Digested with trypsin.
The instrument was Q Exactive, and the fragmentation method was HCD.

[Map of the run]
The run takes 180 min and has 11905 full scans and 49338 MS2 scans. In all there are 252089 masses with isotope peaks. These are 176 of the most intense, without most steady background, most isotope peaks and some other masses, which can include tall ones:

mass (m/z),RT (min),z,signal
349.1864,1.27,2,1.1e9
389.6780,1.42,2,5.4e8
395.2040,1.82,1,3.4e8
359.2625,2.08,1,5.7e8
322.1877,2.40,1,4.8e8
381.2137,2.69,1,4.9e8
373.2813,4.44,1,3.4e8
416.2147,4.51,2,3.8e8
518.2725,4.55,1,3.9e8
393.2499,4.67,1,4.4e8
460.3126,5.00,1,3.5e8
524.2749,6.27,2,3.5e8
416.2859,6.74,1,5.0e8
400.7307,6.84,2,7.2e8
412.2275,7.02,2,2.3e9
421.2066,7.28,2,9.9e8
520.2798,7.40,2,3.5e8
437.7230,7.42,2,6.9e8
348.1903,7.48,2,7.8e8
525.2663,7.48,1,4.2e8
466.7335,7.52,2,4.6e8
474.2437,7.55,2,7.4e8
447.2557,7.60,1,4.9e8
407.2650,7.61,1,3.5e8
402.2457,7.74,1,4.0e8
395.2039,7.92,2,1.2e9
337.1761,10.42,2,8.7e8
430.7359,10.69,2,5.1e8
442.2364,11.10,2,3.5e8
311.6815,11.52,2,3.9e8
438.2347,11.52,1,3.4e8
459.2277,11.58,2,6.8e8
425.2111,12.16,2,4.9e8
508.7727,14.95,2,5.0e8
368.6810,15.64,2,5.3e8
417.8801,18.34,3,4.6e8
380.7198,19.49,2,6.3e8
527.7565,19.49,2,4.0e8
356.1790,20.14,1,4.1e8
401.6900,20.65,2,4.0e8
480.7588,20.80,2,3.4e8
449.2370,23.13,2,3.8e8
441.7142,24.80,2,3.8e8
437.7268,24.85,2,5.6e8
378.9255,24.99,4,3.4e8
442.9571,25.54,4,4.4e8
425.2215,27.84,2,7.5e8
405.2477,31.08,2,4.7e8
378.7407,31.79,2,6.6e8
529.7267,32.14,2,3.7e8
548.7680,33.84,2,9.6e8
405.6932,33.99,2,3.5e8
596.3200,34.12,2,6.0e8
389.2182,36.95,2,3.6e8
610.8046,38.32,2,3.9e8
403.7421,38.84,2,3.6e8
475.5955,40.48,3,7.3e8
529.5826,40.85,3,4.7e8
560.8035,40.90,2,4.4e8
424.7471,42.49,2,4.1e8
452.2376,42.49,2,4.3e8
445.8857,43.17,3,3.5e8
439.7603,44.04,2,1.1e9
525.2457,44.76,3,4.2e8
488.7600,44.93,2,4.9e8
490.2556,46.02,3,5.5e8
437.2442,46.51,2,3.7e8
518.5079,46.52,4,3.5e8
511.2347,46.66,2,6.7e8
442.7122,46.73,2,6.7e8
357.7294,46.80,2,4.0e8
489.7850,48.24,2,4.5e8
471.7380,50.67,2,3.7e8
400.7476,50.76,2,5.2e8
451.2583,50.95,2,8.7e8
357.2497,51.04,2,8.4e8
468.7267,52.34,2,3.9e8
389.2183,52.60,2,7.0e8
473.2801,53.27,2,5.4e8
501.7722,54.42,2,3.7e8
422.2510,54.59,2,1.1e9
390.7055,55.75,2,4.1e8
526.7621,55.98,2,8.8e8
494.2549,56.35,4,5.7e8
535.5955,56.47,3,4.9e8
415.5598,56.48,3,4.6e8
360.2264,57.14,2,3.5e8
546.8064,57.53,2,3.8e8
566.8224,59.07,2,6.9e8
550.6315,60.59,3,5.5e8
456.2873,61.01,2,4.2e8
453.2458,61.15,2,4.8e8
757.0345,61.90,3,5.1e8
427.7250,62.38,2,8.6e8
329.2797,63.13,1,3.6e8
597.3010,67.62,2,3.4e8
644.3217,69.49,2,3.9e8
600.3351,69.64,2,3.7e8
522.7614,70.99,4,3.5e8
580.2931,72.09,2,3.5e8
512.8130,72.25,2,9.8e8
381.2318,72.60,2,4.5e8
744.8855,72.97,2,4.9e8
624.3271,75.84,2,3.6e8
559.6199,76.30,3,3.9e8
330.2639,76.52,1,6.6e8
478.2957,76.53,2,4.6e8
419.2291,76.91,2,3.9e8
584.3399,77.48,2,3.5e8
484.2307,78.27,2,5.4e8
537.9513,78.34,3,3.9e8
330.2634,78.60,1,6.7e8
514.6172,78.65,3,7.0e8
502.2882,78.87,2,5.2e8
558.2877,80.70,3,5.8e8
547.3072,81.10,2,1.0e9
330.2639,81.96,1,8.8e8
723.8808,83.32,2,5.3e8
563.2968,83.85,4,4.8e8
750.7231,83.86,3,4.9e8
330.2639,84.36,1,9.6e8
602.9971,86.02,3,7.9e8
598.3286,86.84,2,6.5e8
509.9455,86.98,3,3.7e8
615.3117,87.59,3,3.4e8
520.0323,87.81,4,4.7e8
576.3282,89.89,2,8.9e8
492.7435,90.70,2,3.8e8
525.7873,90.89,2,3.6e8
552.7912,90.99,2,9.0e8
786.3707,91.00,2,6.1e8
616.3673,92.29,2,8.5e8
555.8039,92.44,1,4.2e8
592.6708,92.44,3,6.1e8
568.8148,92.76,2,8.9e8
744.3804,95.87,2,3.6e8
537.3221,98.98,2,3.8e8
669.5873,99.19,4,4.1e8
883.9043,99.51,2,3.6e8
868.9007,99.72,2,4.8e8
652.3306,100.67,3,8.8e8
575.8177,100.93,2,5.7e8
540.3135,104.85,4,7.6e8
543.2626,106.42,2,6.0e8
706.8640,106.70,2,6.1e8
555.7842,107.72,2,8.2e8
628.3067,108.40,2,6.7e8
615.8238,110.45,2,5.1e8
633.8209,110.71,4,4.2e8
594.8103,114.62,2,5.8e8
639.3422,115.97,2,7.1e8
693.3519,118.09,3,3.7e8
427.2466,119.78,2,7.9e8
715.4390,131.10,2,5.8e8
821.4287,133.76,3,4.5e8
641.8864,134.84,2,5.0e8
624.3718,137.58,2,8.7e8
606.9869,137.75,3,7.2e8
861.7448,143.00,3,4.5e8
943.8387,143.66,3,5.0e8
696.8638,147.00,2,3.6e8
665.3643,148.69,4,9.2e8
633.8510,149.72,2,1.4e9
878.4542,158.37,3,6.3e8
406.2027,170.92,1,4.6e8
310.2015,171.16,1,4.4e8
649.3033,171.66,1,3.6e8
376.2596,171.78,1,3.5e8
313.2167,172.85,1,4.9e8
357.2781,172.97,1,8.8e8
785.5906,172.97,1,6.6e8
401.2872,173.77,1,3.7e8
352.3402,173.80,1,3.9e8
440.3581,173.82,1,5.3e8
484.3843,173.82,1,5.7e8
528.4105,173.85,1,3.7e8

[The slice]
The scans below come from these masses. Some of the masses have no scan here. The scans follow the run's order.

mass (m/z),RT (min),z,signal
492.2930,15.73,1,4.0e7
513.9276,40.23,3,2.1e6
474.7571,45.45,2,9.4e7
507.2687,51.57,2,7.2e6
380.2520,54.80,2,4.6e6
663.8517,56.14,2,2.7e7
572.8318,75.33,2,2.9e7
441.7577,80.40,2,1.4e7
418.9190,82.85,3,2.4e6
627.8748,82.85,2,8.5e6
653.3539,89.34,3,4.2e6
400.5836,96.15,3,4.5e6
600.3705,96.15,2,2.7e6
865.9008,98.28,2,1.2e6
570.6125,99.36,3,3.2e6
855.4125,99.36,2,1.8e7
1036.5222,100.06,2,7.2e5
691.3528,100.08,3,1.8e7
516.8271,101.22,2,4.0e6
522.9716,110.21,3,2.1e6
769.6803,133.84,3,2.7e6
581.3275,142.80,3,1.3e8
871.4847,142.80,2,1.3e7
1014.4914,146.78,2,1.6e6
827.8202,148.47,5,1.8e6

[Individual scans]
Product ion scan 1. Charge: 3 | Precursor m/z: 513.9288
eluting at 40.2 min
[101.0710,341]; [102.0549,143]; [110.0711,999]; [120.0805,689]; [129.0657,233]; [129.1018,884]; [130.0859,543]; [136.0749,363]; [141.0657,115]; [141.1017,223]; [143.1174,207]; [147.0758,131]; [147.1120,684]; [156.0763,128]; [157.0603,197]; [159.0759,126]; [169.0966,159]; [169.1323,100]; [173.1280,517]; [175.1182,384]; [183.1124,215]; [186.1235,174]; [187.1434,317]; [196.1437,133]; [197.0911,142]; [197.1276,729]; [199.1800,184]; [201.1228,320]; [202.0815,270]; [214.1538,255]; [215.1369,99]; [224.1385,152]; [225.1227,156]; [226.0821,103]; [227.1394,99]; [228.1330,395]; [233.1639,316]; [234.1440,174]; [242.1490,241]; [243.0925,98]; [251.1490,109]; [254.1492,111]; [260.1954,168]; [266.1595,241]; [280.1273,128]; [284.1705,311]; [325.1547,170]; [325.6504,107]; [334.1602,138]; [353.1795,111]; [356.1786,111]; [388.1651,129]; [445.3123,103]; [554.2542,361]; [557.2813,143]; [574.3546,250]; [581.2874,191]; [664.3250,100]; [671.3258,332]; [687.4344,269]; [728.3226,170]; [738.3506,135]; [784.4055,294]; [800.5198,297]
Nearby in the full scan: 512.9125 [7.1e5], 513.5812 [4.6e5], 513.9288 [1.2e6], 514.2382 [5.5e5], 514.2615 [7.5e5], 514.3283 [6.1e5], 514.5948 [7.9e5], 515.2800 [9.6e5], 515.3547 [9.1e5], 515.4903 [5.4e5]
Peak identities:
- y1 +K, 147.1120
- y2 +H, 284.1705
- y4 +C[Carbamidomethyl]L, 557.2813
- y5 +N, 671.3258
- y6 +L, 784.4055
- b2 +QL, 242.1490
- y1-H2O, 129.1018
- y1-NH3, 130.0859
- y2-H2O, 266.1595
- b2-H2O, 224.1385
- b2-NH3, 225.1227
- b3-NH3, 353.1795
- b7-H2O, 738.3506
- a1, 101.0710
- a2, 214.1538
- LNC[Carbamidomethyl] internal, 388.1651
- immonium H, 110.0711
Interpretation: QLQNNSALNC[Carbamidomethyl]LHK
Conf.: 99%

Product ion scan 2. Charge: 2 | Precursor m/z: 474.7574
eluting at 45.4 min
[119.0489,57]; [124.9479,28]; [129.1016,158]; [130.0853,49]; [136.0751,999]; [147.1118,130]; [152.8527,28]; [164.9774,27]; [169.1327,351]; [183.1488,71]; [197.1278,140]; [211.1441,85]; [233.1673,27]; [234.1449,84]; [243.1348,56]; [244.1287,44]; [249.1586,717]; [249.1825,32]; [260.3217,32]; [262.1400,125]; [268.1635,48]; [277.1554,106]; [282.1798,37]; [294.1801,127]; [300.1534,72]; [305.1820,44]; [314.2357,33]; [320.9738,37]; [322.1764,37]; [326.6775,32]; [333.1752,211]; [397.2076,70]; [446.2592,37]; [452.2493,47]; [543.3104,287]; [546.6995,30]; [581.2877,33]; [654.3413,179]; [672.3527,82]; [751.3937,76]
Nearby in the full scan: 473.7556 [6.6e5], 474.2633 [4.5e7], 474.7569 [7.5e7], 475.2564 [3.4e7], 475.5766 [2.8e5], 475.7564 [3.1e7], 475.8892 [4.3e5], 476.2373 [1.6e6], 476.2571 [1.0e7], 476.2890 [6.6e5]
Peak identities:
- y1 +K, 147.1118
- y2 +D, 262.1400
- y3 +A, 333.1752
- y4 +L, 446.2592
- y5 +P, 543.3104
- y6 +E, 672.3527
- b2 +YI, 277.1554
- y1-H2O, 129.1016
- y1-NH3, 130.0853
- y2-H2O, 244.1287
- y6-H2O, 654.3413
- a2, 249.1586
- PL-CO internal, 183.1488
- PL internal, 211.1441
- IE internal, 243.1348
- PLA internal, 282.1798
- LAD internal, 300.1534
- PLAD internal, 397.2076
- immonium Y, 136.0751
Interpretation: YIEPLADK
Conf.: 98%

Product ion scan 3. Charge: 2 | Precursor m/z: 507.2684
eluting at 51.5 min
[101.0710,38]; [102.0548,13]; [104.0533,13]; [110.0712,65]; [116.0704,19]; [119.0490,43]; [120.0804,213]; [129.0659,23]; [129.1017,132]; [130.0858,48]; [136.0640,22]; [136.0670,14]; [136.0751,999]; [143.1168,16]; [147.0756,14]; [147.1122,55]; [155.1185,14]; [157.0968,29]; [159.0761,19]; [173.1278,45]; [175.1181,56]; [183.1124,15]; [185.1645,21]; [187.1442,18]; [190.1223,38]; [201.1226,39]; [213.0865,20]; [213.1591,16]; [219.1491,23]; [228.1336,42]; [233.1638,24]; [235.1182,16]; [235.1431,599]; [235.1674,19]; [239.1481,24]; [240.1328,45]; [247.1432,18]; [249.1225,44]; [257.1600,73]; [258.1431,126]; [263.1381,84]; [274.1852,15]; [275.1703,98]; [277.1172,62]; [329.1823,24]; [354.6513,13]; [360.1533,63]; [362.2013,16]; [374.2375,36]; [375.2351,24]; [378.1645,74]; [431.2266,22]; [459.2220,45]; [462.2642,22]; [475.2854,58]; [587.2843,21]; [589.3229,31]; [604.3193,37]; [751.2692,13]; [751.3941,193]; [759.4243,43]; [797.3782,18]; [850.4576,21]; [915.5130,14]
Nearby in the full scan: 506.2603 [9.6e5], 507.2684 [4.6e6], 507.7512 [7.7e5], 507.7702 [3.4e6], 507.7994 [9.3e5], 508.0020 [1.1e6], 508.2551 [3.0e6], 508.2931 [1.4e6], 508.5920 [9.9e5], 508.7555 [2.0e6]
Peak identities:
- y1 +K, 147.1122
- y2 +Q, 275.1703
- y3 +V, 374.2375
- y4 +T, 475.2854
- y6 +FE, 751.3941
- y7 +V, 850.4576
- b2 +YV, 263.1381
- y1-H2O, 129.1017
- y1-NH3, 130.0858
- y2-H2O, 257.1600
- y2-NH3, 258.1431
- a2, 235.1431
- TV-CO internal, 173.1278
- TV-H2O internal, 183.1124
- TV internal, 201.1226
- VF-CO internal, 219.1491
- VQ internal, 228.1336
- VF internal, 247.1432
- FE-CO internal, 249.1225
- FE internal, 277.1172
- TVQ internal, 329.1823
- FET-H2O internal, 360.1533
- FET internal, 378.1645
- immonium Q, 101.0710
- immonium E, 102.0548
- immonium F, 120.0804
- immonium Y, 136.0751
Interpretation: YVFETVQK
Conf.: 99%

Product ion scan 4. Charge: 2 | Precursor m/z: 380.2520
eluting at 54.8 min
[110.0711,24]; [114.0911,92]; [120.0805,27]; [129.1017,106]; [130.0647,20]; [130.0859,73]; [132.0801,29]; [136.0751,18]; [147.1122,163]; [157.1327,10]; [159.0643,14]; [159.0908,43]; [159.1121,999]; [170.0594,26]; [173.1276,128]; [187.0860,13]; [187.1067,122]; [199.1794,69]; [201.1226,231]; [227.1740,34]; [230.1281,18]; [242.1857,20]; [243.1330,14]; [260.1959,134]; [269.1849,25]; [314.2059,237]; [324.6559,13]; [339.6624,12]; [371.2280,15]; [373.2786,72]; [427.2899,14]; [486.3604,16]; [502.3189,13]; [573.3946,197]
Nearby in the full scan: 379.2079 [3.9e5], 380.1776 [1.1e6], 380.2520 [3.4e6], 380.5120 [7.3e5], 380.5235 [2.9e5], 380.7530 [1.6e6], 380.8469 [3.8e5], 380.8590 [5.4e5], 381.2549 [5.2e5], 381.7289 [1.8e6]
Peak identities:
- y1 +K, 147.1122
- y2 +I, 260.1959
- y3 +L, 373.2786
- y4 +I, 486.3604
- y5 +S, 573.3946
- b2 +SV, 187.1067
- y1-H2O, 129.1017
- y1-NH3, 130.0859
- y2-H2O, 242.1857
- a2, 159.1121
- SI-CO internal, 173.1276
- IL-CO internal, 199.1794
- SI internal, 201.1226
- IL internal, 227.1740
- SIL internal, 314.2059
- SILI internal, 427.2899
Interpretation: SVSILIK
Conf.: 85%

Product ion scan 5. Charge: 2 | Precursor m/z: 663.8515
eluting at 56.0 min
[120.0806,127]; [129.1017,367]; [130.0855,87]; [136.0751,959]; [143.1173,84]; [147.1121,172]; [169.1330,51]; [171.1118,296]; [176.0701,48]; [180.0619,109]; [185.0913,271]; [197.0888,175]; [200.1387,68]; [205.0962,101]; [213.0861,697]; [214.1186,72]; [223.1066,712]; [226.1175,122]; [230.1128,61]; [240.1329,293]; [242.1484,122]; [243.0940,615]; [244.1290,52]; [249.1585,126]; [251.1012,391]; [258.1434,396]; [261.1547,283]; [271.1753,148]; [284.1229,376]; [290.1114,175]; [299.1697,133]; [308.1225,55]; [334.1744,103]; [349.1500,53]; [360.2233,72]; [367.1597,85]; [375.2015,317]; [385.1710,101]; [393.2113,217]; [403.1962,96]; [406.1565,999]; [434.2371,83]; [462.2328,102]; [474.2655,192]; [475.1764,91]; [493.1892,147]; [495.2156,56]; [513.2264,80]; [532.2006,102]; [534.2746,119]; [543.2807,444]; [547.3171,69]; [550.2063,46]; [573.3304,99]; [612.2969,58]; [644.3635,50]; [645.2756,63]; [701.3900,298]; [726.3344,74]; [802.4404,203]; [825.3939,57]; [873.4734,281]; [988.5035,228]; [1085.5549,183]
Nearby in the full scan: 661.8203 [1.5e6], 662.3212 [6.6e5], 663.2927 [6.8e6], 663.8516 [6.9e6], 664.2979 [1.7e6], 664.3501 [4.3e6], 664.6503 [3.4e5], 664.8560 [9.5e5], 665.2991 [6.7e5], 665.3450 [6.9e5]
Peak identities:
- y1 +K, 147.1121
- y2 +N, 261.1547
- y3 +V, 360.2233
- y4 +N, 474.2655
- y5 +V, 573.3304
- y6 +A, 644.3635
- y7 +G, 701.3900
- y8 +T, 802.4404
- y9 +A, 873.4734
- y10 +D, 988.5035
- y11 +P, 1085.5549
- y11^2+, 543.2807
- b3 +AGI, 242.1484
- y1-H2O, 129.1017
- y1-NH3, 130.0855
- y2-NH3, 244.1290
- y8-NH3^2+, 393.2113
- y11-H2O^2+, 534.2746
- ATG internal, 230.1128
- PDA internal, 284.1229
- PDAT internal, 385.1710
- PDATGA internal, 513.2264
Interpretation: AGIPDATGAVNVNK
Conf.: 99%

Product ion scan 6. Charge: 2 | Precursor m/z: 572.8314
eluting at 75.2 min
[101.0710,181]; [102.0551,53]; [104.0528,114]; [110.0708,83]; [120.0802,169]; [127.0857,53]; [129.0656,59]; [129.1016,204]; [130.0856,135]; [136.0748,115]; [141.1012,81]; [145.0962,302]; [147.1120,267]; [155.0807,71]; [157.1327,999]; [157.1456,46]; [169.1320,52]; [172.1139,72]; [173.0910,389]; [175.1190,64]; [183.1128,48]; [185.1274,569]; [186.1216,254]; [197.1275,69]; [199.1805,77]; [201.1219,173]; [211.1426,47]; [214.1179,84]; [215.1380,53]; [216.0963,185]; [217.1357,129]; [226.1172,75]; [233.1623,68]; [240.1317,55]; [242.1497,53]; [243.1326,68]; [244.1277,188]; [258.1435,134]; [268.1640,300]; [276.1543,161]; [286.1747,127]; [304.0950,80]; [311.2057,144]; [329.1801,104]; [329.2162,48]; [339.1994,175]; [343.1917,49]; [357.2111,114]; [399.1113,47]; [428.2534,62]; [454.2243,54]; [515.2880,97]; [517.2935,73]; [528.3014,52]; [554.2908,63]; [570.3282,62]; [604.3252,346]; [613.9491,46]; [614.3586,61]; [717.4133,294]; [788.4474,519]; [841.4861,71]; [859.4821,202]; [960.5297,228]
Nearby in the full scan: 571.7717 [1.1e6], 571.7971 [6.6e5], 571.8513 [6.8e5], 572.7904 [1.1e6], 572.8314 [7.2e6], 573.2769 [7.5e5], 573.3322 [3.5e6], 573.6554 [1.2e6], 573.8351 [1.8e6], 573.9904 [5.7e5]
Peak identities:
- y1 +K, 147.1120
- y2 +E, 276.1543
- y4 +QI, 517.2935
- y5 +S, 604.3252
- y6 +L, 717.4133
- y7 +A, 788.4474
- y8 +A, 859.4821
- y9 +T, 960.5297
- b2 +AL, 185.1274
- b3 +T, 286.1747
- b4 +A, 357.2111
- y1-H2O, 129.1016
- y1-NH3, 130.0856
- y2-H2O, 258.1435
- y10-H2O^2+, 528.3014
- b3-H2O, 268.1640
- b4-H2O, 339.1994
- a2, 157.1327
- a4, 329.2162
- TA-CO internal, 145.0962
- TA-H2O internal, 155.0807
- TA internal, 173.0910
- LS-H2O internal, 183.1128
- LT-H2O internal, 197.1275
- LS internal, 201.1219
- LT internal, 215.1380
- SQ internal, 216.0963
- TAA-H2O internal, 226.1172
- QI internal, 242.1497
- IE internal, 243.1326
- TAA internal, 244.1277
- LSQ internal, 329.1801
- immonium Q, 101.0710
- immonium E, 102.0551
Interpretation: ALTAALSQIEK
Conf.: 99%

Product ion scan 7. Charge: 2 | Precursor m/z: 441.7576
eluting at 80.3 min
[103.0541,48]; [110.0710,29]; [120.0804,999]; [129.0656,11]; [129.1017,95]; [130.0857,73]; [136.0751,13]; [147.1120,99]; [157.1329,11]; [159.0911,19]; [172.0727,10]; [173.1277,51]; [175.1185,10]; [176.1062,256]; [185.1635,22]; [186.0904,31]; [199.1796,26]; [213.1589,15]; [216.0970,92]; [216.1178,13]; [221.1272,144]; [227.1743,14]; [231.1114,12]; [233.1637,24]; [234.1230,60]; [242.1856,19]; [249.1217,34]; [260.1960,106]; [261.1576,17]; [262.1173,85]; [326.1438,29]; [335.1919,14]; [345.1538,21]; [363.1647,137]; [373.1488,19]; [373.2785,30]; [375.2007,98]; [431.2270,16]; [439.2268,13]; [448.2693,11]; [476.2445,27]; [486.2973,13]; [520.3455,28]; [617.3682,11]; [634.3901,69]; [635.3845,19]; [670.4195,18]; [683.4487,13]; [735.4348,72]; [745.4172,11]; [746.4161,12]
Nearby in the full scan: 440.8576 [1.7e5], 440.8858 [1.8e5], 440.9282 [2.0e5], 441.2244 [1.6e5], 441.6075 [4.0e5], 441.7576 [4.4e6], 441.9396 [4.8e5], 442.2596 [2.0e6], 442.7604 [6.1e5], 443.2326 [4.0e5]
Peak identities:
- y1 +K, 147.1120
- y2 +L, 260.1960
- y3 +I, 373.2785
- y4 +F, 520.3455
- y5 +N, 634.3901
- y6 +T, 735.4348
- b2 +FT, 249.1217
- b3 +N, 363.1647
- y1-H2O, 129.1017
- y1-NH3, 130.0857
- y2-H2O, 242.1856
- y5-NH3, 617.3682
- b2-H2O, 231.1114
- b3-H2O, 345.1538
- a2, 221.1272
- IL-CO internal, 199.1796
- TN internal, 216.0970
- IL internal, 227.1743
- FI-CO internal, 233.1637
- NF-CO internal, 234.1230
- FI internal, 261.1576
- NF internal, 262.1173
- NFI internal, 375.2007
- TNFI internal, 476.2445
- immonium F, 120.0804
Interpretation: FTNFILK
Conf.: 99%

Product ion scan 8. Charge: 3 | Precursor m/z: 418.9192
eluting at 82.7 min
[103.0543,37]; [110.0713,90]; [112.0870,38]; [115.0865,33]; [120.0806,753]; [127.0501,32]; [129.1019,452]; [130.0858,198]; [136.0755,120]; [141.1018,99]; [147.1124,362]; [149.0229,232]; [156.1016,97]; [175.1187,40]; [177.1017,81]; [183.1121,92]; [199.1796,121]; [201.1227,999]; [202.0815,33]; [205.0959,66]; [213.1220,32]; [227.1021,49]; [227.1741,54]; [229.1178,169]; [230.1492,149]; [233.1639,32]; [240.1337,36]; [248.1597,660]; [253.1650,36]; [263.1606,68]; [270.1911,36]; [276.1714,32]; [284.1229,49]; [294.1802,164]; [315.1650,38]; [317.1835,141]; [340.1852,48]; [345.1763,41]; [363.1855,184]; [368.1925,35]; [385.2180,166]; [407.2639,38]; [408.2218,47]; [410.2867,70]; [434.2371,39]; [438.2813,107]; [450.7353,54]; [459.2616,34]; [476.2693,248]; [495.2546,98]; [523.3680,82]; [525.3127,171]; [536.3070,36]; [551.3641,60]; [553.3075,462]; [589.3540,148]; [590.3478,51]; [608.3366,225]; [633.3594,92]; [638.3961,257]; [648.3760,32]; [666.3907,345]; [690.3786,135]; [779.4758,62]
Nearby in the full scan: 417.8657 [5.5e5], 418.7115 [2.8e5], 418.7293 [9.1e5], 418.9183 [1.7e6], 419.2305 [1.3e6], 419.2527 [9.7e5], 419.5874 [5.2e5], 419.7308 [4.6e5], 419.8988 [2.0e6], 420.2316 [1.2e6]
Peak identities:
- y1 +K, 147.1124
- y2 +T, 248.1597
- y3 +D, 363.1855
- y4 +L, 476.2693
- y5 +I, 589.3540
- b2 +DL, 229.1178
- b3 +R, 385.2180
- b5 +PA, 553.3075
- b6 +I, 666.3907
- b7 +I, 779.4758
- y1-H2O, 129.1019
- y1-NH3, 130.0858
- y2-H2O, 230.1492
- y3-H2O, 345.1763
- b3-NH3, 368.1925
- b6-H2O, 648.3760
- a2, 201.1227
- a5, 525.3127
- a6, 638.3961
- II-CO internal, 199.1796
- II internal, 227.1741
- LR internal, 270.1911
- LRPA internal, 438.2813
- immonium R-NH3, 112.0870
Interpretation: DLRPAIILDTK
Conf.: 99%

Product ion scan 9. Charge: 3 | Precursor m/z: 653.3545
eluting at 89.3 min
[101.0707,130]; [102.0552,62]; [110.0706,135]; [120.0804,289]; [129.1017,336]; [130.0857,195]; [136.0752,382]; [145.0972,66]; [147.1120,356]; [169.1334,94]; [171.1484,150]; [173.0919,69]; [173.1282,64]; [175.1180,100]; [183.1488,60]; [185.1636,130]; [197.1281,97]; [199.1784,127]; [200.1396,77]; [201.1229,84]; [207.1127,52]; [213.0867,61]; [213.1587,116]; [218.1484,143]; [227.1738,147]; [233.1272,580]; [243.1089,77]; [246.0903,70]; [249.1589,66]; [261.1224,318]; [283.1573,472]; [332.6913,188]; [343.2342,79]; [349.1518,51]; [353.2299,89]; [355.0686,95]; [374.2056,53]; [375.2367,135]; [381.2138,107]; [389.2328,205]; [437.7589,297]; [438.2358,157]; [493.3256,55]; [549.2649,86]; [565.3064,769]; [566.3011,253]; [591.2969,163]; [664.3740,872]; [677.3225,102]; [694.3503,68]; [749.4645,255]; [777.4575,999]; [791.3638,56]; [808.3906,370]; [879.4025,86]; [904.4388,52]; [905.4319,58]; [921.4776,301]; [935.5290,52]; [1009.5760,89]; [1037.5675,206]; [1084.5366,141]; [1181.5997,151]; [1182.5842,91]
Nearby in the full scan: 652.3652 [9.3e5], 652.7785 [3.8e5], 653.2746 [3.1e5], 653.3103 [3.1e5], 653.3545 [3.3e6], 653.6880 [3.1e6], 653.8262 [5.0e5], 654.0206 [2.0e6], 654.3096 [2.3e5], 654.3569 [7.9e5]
Peak identities:
- y1 +K, 147.1120
- y2 +A, 218.1484
- y3 +Y, 381.2138
- y4 +G, 438.2358
- y6 +QQ, 694.3503
- y7 +N, 808.3906
- y8 +L, 921.4776
- y9 +Y, 1084.5366
- y10 +P, 1181.5997
- y10^2+, 591.2969
- b2 +PV, 197.1281
- b3 +R, 353.2299
- b5 +PD, 565.3064
- b5^2+, 283.1573
- b6 +V, 664.3740
- b6^2+, 332.6913
- b7 +L, 777.4575
- b7^2+, 389.2328
- b8^2+ +P, 437.7589
- b9 +Y, 1037.5675
- y1-H2O, 129.1017
- y1-NH3, 130.0857
- y2-H2O, 200.1396
- y2-NH3, 201.1229
- y5-NH3, 549.2649
- y6-NH3, 677.3225
- y7-NH3, 791.3638
- y8-NH3, 904.4388
- a2, 169.1334
- a7, 749.4645
- a9, 1009.5760
- VL-CO internal, 185.1636
- PD internal, 213.0867
- VL internal, 213.1587
- PY-CO internal, 233.1272
- NQ internal, 243.1089
- PY internal, 261.1224
- QGY internal, 349.1518
- LPY internal, 374.2056
- immonium Q, 101.0707
- immonium Y, 136.0752
Interpretation: PVRPDVLPYLNQQGYAK
Conf.: 99%

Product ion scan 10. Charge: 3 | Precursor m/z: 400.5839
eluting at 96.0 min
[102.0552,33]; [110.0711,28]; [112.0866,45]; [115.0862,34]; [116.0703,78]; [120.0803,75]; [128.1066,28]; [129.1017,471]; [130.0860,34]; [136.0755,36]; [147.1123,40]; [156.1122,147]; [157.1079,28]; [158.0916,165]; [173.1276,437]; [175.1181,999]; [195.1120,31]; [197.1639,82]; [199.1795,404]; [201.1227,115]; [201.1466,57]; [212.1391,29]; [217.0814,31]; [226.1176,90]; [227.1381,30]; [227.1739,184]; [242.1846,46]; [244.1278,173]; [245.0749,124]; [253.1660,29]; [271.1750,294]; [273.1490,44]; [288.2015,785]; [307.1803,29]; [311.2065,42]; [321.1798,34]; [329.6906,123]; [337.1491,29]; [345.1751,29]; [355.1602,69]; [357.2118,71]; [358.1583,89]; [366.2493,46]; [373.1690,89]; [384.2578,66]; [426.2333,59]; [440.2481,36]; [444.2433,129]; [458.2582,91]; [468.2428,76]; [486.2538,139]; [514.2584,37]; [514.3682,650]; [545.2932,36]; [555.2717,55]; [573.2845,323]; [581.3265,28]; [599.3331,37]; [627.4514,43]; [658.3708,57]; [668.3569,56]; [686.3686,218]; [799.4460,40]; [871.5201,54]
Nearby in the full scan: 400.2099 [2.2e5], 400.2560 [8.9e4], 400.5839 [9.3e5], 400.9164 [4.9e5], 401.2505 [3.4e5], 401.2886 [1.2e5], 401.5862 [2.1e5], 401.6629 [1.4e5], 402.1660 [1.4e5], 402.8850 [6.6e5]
Peak identities:
- y1 +R, 175.1181
- y2 +I, 288.2015
- y3^2+ +I, 201.1466
- y4 +L, 514.3682
- y5 +L, 627.4514
- y7 +DE, 871.5201
- b2 +SL, 201.1227
- b4 +KD, 444.2433
- b5 +E, 573.2845
- b6 +L, 686.3686
- b7 +L, 799.4460
- y1-H2O, 157.1079
- y1-NH3, 158.0916
- y2-NH3, 271.1750
- y3-NH3, 384.2578
- b3-H2O, 311.2065
- b4-H2O, 426.2333
- b5-H2O, 555.2717
- b6-H2O, 668.3569
- a2, 173.1276
- a5, 545.2932
- a6, 658.3708
- LL-CO internal, 199.1795
- DE-CO internal, 217.0814
- LL internal, 227.1739
- LK internal, 242.1846
- KD internal, 244.1278
- DE internal, 245.0749
- KDE-H2O internal, 355.1602
- LKD internal, 357.2118
- DEL internal, 358.1583
- KDE internal, 373.1690
- LKDE internal, 486.2538
- immonium E, 102.0552
- immonium R-NH3, 112.0866
Interpretation: SLKDELLIIR
Conf.: 99%

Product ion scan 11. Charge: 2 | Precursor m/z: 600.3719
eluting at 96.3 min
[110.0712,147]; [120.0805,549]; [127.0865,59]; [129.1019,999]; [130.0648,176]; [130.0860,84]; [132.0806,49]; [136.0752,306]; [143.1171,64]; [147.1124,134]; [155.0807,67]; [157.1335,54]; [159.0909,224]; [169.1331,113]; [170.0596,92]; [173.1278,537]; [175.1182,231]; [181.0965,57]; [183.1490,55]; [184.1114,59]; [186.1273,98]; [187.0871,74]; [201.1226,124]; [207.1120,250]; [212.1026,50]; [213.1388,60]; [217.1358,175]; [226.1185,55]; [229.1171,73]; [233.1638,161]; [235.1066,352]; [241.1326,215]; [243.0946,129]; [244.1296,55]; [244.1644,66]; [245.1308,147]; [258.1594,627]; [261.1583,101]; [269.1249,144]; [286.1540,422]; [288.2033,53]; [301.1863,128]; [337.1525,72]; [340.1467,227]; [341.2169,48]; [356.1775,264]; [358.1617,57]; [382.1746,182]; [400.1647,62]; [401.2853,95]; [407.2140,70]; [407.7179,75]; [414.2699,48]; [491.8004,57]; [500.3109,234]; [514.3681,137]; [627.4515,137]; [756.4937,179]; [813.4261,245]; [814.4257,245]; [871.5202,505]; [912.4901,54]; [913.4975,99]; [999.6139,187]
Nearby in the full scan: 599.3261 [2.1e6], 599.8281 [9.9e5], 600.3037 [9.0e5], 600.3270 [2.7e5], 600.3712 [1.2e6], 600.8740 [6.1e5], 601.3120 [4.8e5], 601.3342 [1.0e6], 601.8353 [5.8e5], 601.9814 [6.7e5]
Same neutral mass as scan 10, in a different charge state and at about the same time. Shared peaks include that scan's b2, y1, y2, y4, y5 and y7.
Peak identities:
- y1 +R, 175.1182
- y2 +I, 288.2033
- y3 +I, 401.2853
- y4 +L, 514.3681
- y5 +L, 627.4515
- y6 +E, 756.4937
- y7 +D, 871.5202
- y8 +K, 999.6139
- y8^2+, 500.3109
- b2 +SL, 201.1226
- y8-NH3^2+, 491.8004
- a2, 173.1278
- DEL-H2O internal, 340.1467
- DEL internal, 358.1617
Interpretation: SLKDELLIIR
Conf.: 99%

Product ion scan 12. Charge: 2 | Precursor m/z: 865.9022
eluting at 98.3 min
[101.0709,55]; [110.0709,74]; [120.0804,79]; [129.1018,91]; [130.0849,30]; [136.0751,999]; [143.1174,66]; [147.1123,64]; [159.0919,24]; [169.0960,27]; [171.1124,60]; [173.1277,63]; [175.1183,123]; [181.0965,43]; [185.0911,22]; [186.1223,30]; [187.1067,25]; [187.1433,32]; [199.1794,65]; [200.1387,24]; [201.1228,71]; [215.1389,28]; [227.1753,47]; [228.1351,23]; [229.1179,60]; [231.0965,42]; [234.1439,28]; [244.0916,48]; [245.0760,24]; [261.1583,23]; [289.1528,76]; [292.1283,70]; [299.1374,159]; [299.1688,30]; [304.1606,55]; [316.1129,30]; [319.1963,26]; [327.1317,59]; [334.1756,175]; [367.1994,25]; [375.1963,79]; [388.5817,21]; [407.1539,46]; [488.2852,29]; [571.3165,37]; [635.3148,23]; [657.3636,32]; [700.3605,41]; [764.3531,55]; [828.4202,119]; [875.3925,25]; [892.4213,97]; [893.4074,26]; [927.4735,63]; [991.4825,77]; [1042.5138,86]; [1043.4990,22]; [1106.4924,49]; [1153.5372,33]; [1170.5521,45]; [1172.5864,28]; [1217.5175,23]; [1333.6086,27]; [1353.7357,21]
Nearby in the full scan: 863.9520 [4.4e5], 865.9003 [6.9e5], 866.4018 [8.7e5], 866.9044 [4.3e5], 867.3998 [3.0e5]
Peak identities:
- y1 +R, 175.1183
- y2 +E, 304.1606
- y3 +A, 375.1963
- y4 +L, 488.2852
- y5 +M[Oxidation], 635.3148
- y6 +E, 764.3531
- y7 +Q, 892.4213
- y8 +V, 991.4825
- b2 +GL, 171.1124
- b3 +Y, 334.1756
- y5-CH4SO, 571.3165
- y6-CH4SO, 700.3605
- y7-CH4SO, 828.4202
- y7-NH3, 875.3925
- y9-CH4SO, 1042.5138
- a2, 143.1174
- VQ-CO internal, 200.1387
- VQ internal, 228.1351
- QD internal, 244.0916
- YQ internal, 292.1283
- YY-CO internal, 299.1374
- YY internal, 327.1317
- YQD internal, 407.1539
- immonium Q, 101.0709
- immonium Y, 136.0751
Interpretation: GLYYQDVQEM[Oxidation]LAER
Conf.: 99%

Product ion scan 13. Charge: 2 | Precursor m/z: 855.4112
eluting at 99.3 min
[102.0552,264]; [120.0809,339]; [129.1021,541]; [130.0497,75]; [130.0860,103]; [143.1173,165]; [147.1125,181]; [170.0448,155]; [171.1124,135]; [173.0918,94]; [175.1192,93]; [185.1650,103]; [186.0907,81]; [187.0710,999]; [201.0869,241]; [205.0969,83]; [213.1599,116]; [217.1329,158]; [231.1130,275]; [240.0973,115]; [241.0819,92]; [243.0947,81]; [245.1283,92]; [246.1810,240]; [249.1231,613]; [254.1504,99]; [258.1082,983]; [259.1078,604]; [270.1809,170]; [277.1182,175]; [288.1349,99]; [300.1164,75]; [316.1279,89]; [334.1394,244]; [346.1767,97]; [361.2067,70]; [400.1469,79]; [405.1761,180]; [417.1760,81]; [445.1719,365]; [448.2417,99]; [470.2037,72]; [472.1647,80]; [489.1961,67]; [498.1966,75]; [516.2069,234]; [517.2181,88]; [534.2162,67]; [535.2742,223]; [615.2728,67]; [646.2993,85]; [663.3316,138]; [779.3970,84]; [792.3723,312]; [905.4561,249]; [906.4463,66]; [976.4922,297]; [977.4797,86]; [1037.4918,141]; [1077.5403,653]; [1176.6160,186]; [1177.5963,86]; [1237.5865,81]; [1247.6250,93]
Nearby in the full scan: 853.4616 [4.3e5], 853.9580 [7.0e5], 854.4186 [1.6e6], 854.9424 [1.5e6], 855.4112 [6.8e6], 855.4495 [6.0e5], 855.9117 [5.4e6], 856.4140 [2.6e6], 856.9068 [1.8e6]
Peak identities:
- y1 +K, 147.1125
- y2 +V, 246.1810
- y3 +D, 361.2067
- y4 +S, 448.2417
- y5 +S, 535.2742
- y6 +Q, 663.3316
- y7 +E, 792.3723
- y8 +L, 905.4561
- y9 +A, 976.4922
- y10 +T, 1077.5403
- y11 +V, 1176.6160
- b2 +EF, 277.1182
- b3 +G, 334.1394
- b5 +EA, 534.2162
- y1-H2O, 129.1021
- y1-NH3, 130.0860
- y6-NH3, 646.2993
- b2-H2O, 259.1078
- b3-H2O, 316.1279
- b4-H2O, 445.1719
- b5-H2O, 516.2069
- b6-H2O, 615.2728
- a1, 102.0552
- a2, 249.1231
- AV-CO internal, 143.1173
- AV internal, 171.1124
- TA internal, 173.0918
- GE internal, 187.0710
- EA internal, 201.0869
- FG internal, 205.0969
- EQ-H2O internal, 240.0973
- EQ internal, 258.1082
- FGEA internal, 405.1761
- immonium F, 120.0809
Interpretation: EFGEAVTALEQSSDVK
Conf.: 99%

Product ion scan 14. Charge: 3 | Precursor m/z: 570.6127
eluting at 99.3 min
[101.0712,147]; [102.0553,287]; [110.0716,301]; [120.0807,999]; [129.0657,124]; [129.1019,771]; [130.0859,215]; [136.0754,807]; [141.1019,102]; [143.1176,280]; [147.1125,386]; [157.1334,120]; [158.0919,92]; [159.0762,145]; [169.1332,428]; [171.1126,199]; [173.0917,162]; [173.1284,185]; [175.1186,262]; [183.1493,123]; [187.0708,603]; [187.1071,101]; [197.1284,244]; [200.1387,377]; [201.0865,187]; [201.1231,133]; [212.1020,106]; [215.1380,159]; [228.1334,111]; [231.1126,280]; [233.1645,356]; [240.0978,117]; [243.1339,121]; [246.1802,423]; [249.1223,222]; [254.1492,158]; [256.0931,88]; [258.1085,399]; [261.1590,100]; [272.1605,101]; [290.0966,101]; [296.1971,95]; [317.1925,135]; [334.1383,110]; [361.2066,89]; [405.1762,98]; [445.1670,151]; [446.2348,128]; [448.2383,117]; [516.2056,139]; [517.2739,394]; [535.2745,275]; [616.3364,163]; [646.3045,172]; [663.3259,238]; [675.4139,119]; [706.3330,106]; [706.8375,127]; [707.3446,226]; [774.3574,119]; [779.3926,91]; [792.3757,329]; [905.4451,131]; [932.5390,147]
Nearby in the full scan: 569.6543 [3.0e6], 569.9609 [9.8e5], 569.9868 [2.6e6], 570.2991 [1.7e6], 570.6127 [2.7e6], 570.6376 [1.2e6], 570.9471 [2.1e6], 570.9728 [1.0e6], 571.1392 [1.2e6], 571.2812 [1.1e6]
The same neutral mass as scan 13, at another charge and at about the same time. Shared peaks include scan 13's y1, y2, y3, y4, y5, y6, y7 and y8.
Peak identities:
- y1 +K, 147.1125
- y2 +V, 246.1802
- y3 +D, 361.2066
- y4 +S, 448.2383
- y5 +S, 535.2745
- y6 +Q, 663.3259
- y7 +E, 792.3757
- y8 +L, 905.4451
- b3 +EFG, 334.1383
- y1-H2O, 129.1019
- y1-NH3, 130.0859
- y6-NH3, 646.3045
- y7-H2O, 774.3574
- b4-H2O, 445.1670
- b5-H2O, 516.2056
- a1, 102.0553
- a2, 249.1223
- GEA-H2O internal, 240.0978
- AVT-H2O internal, 254.1492
- GEA internal, 258.1085
- AVT internal, 272.1605
- SSD internal, 290.0966
- FGEA internal, 405.1762
- immonium Q, 101.0712
- immonium F, 120.0807
Interpretation: EFGEAVTALEQSSDVK
Conf.: 99%

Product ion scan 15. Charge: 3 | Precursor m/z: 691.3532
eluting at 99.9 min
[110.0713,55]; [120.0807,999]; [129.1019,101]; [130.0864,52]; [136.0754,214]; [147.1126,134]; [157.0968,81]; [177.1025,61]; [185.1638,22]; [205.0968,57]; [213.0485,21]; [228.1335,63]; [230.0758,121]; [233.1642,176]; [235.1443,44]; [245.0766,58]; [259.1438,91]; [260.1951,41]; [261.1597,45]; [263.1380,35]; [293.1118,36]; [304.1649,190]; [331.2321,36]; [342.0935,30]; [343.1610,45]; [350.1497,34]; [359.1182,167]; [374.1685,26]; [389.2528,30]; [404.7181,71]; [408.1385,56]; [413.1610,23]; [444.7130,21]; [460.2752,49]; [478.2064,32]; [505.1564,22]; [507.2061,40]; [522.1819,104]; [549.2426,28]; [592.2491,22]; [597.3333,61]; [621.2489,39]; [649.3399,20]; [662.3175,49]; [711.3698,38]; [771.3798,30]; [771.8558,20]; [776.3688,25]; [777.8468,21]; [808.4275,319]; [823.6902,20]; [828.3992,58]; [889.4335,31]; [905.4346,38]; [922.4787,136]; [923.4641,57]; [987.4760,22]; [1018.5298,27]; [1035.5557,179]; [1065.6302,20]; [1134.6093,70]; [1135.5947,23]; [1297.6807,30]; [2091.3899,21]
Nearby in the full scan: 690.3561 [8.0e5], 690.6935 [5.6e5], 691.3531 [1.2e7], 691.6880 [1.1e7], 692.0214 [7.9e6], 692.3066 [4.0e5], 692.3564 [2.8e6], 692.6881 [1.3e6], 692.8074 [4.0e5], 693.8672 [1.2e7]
Peak identities:
- y1 +K, 147.1126
- y2 +L, 260.1951
- y3 +A, 331.2321
- y4 +E, 460.2752
- y5 +H, 597.3333
- y6 +N, 711.3698
- y7 +P, 808.4275
- y7^2+, 404.7181
- y8 +N, 922.4787
- y9 +L, 1035.5557
- y10 +V, 1134.6093
- y11 +Y, 1297.6807
- y11^2+, 649.3399
- y13^2+ +DE, 771.3798
- y14^2+ +N, 828.3992
- b2 +VG, 157.0968
- b3 +F, 304.1649
- y1-NH3, 130.0864
- y8-NH3, 905.4346
- y9-NH3, 1018.5298
- a2, 129.1019
- GF-CO internal, 177.1025
- GF internal, 205.0968
- IN internal, 228.1335
- ND internal, 230.0758
- FI-CO internal, 233.1642
- YV-CO internal, 235.1443
- DE internal, 245.0766
- FI internal, 261.1597
- YV internal, 263.1380
- EY internal, 293.1118
- IND internal, 343.1610
- NDE internal, 359.1182
- DEY internal, 408.1385
- DEYV internal, 507.2061
- NDEY internal, 522.1819
- PNHEA internal, 549.2426
- immonium H, 110.0713
- immonium F, 120.0807
- immonium Y, 136.0754
Interpretation: VGFINDEYVLNPNHEALK
Conf.: 99%

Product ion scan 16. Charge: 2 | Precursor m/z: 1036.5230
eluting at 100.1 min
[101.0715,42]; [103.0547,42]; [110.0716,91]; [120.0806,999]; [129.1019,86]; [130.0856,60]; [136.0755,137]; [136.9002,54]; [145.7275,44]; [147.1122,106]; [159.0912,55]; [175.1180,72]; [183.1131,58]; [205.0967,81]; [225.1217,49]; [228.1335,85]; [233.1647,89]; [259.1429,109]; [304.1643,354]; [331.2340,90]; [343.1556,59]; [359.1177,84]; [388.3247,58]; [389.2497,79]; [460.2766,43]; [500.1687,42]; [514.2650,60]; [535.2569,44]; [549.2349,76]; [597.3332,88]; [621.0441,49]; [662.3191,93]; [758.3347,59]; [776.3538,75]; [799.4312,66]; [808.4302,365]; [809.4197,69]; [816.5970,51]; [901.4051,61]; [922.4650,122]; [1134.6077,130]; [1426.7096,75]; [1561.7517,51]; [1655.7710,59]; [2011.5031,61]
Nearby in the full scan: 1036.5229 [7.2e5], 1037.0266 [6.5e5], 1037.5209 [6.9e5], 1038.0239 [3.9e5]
The same neutral mass as scan 15, at another charge and at about the same time. Shared peaks include scan 15's b3, y1, y3, y4, y5, y7, y8 and y10.
Peak identities:
- y1 +K, 147.1122
- y3 +AL, 331.2340
- y4 +E, 460.2766
- y5 +H, 597.3332
- y7 +PN, 808.4302
- y8 +N, 922.4650
- y10 +VL, 1134.6077
- y12 +EY, 1426.7096
- y14 +ND, 1655.7710
- b3 +VGF, 304.1643
- y1-NH3, 130.0856
- b5-NH3, 514.2650
- b7-NH3, 758.3347
- a2, 129.1019
- GF internal, 205.0967
- IN internal, 228.1335
- NDE internal, 359.1177
- PNHEAL internal, 662.3191
- immonium H, 110.0716
- immonium F, 120.0806
- immonium Y, 136.0755
Interpretation: VGFINDEYVLNPNHEALK
Conf.: 99%

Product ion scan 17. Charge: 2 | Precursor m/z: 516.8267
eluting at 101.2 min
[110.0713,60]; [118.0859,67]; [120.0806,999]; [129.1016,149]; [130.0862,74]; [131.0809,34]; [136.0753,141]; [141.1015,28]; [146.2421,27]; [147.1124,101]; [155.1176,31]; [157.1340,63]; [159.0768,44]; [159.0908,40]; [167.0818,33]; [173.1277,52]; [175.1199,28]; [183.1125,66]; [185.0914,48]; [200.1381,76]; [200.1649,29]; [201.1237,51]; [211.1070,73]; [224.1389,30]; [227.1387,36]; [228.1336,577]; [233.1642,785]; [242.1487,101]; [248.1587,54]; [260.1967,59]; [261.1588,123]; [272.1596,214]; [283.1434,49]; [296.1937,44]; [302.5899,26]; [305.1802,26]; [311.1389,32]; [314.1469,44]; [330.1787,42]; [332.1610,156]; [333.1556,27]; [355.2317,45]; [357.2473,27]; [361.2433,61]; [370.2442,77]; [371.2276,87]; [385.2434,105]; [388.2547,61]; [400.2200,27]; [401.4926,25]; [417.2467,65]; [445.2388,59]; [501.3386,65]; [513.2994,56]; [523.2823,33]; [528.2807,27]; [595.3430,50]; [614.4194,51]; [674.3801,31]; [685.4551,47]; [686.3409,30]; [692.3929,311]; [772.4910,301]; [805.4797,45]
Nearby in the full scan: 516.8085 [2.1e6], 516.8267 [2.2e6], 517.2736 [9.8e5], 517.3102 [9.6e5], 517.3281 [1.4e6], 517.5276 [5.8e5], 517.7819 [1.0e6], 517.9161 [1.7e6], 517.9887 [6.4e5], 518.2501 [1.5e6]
Peak identities:
- y1 +K, 147.1124
- y2 +I, 260.1967
- y3 +Q, 388.2547
- y4 +I, 501.3386
- y5 +L, 614.4194
- y6 +A, 685.4551
- y7 +S, 772.4910
- b2 +FI, 261.1588
- y1-H2O, 129.1016
- y1-NH3, 130.0862
- y3-H2O, 370.2442
- y3-NH3, 371.2276
- b3-H2O, 330.1787
- a2, 233.1642
- SA-CO internal, 131.0809
- SA internal, 159.0768
- IS-CO internal, 173.1277
- IS-H2O internal, 183.1125
- IS internal, 201.1237
- IQ internal, 242.1487
- ISA internal, 272.1596
- LIQ internal, 355.2317
- ISAL internal, 385.2434
- immonium F, 120.0806
Interpretation: FISALIQIK
Conf.: 99%

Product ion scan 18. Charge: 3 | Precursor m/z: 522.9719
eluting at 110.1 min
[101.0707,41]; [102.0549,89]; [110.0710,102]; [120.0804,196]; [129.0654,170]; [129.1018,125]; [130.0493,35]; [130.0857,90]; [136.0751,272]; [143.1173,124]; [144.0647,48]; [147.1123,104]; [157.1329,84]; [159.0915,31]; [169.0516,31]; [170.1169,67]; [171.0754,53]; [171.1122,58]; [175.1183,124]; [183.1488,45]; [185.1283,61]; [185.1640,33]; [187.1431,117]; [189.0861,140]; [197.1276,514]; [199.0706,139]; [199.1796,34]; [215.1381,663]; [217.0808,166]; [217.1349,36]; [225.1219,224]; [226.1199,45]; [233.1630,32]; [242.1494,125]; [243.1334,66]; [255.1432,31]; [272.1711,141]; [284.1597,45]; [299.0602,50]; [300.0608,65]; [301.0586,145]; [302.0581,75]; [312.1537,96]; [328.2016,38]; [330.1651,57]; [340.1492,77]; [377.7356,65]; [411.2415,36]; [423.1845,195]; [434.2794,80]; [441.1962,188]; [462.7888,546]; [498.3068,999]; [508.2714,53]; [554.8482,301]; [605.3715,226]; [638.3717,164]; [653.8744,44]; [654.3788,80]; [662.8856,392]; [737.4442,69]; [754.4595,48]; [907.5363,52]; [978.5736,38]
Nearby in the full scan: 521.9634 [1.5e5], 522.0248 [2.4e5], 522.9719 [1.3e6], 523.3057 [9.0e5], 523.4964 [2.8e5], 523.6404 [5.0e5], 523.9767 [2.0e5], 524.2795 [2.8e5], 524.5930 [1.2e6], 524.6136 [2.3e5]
Peak identities:
- y1 +R, 175.1183
- y2 +P, 272.1711
- y5^2+ +NIR, 328.2016
- y6 +V, 754.4595
- y6^2+, 377.7356
- y7^2+ +L, 434.2794
- y8^2+ +G, 462.7888
- y9^2+ +A, 498.3068
- y10^2+ +L, 554.8482
- y11^2+ +T, 605.3715
- y12^2+ +D, 662.8856
- b2 +EI, 243.1334
- y2-NH3, 255.1432
- y3-NH3, 411.2415
- y5-NH3, 638.3717
- y6-NH3, 737.4442
- y8-NH3, 907.5363
- y9-NH3, 978.5736
- y12-H2O^2+, 653.8744
- y12-NH3^2+, 654.3788
- b2-H2O, 225.1219
- b3-H2O, 340.1492
- b4-H2O, 441.1962
- a1, 102.0549
- a2, 215.1381
- a3, 330.1651
- AG-CO internal, 101.0707
- AG internal, 129.0654
- GL-CO internal, 143.1173
- LA-CO internal, 157.1329
- GL internal, 171.1122
- LA internal, 185.1283
- DT-CO internal, 189.0861
- DT-H2O internal, 199.0706
- DT internal, 217.0808
- LAG internal, 242.1494
Interpretation: EIDTLAGLVNIRPR
Conf.: 99%

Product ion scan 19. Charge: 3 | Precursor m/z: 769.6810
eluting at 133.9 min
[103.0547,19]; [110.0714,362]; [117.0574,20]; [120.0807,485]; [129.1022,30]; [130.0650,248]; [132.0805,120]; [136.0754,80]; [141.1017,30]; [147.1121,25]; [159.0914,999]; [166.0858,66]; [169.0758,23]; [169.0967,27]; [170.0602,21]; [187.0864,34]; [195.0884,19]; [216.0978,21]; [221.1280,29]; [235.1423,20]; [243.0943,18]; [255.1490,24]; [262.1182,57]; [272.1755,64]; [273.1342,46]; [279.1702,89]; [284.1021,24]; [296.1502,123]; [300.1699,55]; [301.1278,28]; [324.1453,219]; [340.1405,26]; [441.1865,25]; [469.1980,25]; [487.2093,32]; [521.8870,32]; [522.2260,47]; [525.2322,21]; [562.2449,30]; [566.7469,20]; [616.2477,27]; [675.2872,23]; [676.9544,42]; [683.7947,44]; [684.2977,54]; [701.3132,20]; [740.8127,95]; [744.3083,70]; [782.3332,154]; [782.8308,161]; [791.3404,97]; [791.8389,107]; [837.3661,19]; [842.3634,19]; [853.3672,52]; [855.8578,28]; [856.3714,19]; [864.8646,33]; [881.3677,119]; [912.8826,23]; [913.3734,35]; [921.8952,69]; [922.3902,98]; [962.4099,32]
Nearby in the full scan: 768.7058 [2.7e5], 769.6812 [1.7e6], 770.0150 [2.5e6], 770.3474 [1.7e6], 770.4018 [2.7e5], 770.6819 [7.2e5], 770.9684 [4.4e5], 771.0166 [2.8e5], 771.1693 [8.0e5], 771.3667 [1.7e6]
Peak identities:
- y1 +F, 166.0858
- y2 +L, 279.1702
- b2 +HW, 324.1453
- b3 +Y, 487.2093
- b4 +E, 616.2477
- b5 +Q, 744.3083
- b6 +H, 881.3677
- b6^2+, 441.1865
- b8^2+ +PA, 525.2322
- b11^2+ +TSE, 683.7947
- b12^2+ +N, 740.8127
- b13^2+ +T, 791.3404
- b14^2+ +F, 864.8646
- b15^2+ +N, 921.8952
- b3-H2O, 469.1980
- b9-H2O^2+, 566.7469
- b11-NH3^2+, 675.2872
- b13-H2O^2+, 782.3332
- b13-NH3^2+, 782.8308
- b14-H2O^2+, 855.8578
- b15-H2O^2+, 912.8826
- b15-NH3^2+, 913.3734
- a2, 296.1502
- a6, 853.3672
- PA-CO internal, 141.1017
- PA internal, 169.0967
- NT internal, 216.0978
- FN internal, 262.1182
- WL-CO internal, 272.1755
- NW-CO internal, 273.1342
- WL internal, 300.1699
- NW internal, 301.1278
- immonium H, 110.0714
- immonium F, 120.0807
- immonium Y, 136.0754
- immonium W, 159.0914
- b11^2+ isotope, 684.2977
- b13^2+ isotope, 791.8389
- b15^2+ isotope, 922.3902
Interpretation: HWYEQHPATSENTFNWLF
Conf.: 99%

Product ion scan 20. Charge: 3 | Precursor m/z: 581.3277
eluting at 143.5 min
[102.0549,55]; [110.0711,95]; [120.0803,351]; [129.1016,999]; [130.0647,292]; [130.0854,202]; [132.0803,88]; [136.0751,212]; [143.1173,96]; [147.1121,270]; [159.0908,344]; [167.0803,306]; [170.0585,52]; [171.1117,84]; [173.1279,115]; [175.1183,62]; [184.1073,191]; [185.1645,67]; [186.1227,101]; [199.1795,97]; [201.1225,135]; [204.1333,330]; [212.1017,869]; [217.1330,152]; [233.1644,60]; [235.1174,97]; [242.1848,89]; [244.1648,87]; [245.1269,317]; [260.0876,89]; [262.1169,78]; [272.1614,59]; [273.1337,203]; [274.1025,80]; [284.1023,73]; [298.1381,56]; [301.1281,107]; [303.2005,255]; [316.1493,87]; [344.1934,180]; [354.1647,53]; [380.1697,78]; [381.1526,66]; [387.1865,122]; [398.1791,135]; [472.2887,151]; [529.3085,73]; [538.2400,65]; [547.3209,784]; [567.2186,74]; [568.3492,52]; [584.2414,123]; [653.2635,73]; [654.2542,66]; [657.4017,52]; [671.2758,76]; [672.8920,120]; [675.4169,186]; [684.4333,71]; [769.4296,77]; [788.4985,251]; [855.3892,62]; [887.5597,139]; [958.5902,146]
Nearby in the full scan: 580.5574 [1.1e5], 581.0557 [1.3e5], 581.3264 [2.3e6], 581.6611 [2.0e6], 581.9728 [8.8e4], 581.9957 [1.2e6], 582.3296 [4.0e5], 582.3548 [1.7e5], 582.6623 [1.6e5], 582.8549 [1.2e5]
Peak identities:
- y1 +K, 147.1121
- y2 +G, 204.1333
- y3 +V, 303.2005
- y5 +PF, 547.3209
- y6 +K, 675.4169
- y7 +L, 788.4985
- y8 +V, 887.5597
- y9 +A, 958.5902
- y13^2+, 672.8920
- b2 +PN, 212.1017
- b3 +W, 398.1791
- b5 +AD, 584.2414
- b6 +S, 671.2758
- b8 +LA, 855.3892
- y1-H2O, 129.1016
- y1-NH3, 130.0854
- y2-H2O, 186.1227
- b3-H2O, 380.1697
- b3-NH3, 381.1526
- b5-NH3, 567.2186
- b6-H2O, 653.2635
- b6-NH3, 654.2542
- a2, 184.1073
- AV-CO internal, 143.1173
- AV internal, 171.1117
- SL-CO internal, 173.1279
- SL internal, 201.1225
- PF-CO internal, 217.1330
- LK internal, 242.1848
- PF internal, 245.1269
- NW-CO internal, 273.1337
- ADS internal, 274.1025
- DSL-H2O internal, 298.1381
- NW internal, 301.1281
- DSL internal, 316.1493
- PFV internal, 344.1934
- ADSL internal, 387.1865
- KPFV internal, 472.2887
- immonium F, 120.0803
- immonium W, 159.0908
Interpretation: PNWADSLAVLKPFVGK
Conf.: 99%

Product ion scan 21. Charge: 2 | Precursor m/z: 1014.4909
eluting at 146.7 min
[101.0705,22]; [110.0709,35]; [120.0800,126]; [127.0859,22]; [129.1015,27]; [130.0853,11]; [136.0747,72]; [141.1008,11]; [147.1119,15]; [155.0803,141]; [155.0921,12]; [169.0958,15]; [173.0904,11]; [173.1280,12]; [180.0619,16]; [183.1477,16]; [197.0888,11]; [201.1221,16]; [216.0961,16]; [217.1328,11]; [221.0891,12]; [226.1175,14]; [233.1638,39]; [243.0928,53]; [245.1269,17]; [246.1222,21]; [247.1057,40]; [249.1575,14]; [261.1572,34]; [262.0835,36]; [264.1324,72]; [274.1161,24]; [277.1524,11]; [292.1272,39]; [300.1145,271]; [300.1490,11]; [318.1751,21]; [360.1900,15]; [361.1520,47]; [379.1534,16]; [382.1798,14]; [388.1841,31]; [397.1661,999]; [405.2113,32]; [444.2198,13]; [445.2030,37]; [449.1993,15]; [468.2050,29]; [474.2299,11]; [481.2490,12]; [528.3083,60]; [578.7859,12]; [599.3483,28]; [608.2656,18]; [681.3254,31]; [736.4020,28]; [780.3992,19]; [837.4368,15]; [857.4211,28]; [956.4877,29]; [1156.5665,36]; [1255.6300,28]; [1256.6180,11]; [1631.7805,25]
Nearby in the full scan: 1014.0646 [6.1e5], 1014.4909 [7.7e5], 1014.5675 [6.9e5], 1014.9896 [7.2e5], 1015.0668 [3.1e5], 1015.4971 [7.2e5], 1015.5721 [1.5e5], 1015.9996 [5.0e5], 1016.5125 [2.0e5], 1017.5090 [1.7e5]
Peak identities: none
Interpretation: unidentified

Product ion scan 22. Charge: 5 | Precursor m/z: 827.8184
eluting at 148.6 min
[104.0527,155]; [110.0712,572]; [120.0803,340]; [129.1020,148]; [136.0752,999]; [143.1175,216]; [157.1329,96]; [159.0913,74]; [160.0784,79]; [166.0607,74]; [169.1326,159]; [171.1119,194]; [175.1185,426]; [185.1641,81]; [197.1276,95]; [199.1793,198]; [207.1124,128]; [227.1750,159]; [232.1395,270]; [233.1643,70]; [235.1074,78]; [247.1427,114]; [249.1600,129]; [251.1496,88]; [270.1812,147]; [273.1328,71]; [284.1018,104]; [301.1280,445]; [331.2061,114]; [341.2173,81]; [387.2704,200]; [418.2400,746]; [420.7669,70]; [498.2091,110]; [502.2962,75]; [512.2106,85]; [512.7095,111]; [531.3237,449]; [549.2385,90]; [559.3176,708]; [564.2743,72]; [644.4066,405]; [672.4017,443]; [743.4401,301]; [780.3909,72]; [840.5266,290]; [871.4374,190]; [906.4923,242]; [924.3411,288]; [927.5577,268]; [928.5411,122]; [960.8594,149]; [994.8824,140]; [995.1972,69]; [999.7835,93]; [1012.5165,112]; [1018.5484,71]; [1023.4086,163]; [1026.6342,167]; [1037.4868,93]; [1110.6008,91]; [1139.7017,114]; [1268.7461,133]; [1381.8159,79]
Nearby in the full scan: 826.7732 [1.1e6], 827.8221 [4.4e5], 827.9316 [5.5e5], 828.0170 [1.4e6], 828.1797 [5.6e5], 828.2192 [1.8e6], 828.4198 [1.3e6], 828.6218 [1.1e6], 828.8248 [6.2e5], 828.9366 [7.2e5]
Peak identities:
- y1 +R, 175.1185
- y4 +GSV, 418.2400
- y5 +I, 531.3237
- y6 +L, 644.4066
- y8 +PV, 840.5266
- y8^2+, 420.7669
- y9 +S, 927.5577
- y10 +V, 1026.6342
- y11 +I, 1139.7017
- y12 +E, 1268.7461
- y28^3+, 960.8594
- b2 +YH, 301.1280
- b8, 924.3411
- b9 +V, 1023.4086
- b9^2+, 512.2106
- a2, 273.1328
- IG-CO internal, 143.1175
- PV-CO internal, 169.1326
- IG internal, 171.1119
- PV internal, 197.1276
- LI-CO internal, 199.1793
- LI internal, 227.1750
- HL internal, 251.1496
- PGGEAH internal, 549.2385
- PSHLE internal, 564.2743
- immonium M, 104.0527
- immonium H, 110.0712
- immonium F, 120.0803
- immonium Y, 136.0752
Interpretation: YHN[Deamidated]GYSSNVMTPGGEAHLALAFNPSHLEIVSPVLIGSVR
Conf.: 65%
Alternatives: YHNGYSSN[Deamidated]VMTPGGEAHLALAFNPSHLEIVSPVLIGSVR (prob. 15%)

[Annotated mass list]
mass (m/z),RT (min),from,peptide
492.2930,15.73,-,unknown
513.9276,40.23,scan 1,QLQNNSALNC[Carbamidomethyl]LHK
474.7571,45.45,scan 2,YIEPLADK
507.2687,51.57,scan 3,YVFETVQK
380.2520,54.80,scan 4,SVSILIK
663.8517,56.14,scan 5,AGIPDATGAVNVNK
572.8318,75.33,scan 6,ALTAALSQIEK
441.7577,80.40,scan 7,FTNFILK
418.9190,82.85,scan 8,DLRPAIILDTK
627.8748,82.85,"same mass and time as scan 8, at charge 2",DLRPAIILDTK
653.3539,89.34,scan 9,PVRPDVLPYLNQQGYAK
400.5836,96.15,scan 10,SLKDELLIIR
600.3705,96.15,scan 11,SLKDELLIIR
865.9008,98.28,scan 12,GLYYQDVQEM[Oxidation]LAER
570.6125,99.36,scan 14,EFGEAVTALEQSSDVK
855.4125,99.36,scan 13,EFGEAVTALEQSSDVK
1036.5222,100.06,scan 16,VGFINDEYVLNPNHEALK
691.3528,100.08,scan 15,VGFINDEYVLNPNHEALK
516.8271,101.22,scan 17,FISALIQIK
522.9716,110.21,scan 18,EIDTLAGLVNIRPR
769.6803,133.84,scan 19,HWYEQHPATSENTFNWLF
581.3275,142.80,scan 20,PNWADSLAVLKPFVGK
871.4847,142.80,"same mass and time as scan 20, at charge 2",PNWADSLAVLKPFVGK
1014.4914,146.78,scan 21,unknown
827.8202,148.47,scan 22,YHN[Deamidated]GYSSNVMTPGGEAHLALAFNPSHLEIVSPVLIGSVR (uncertain)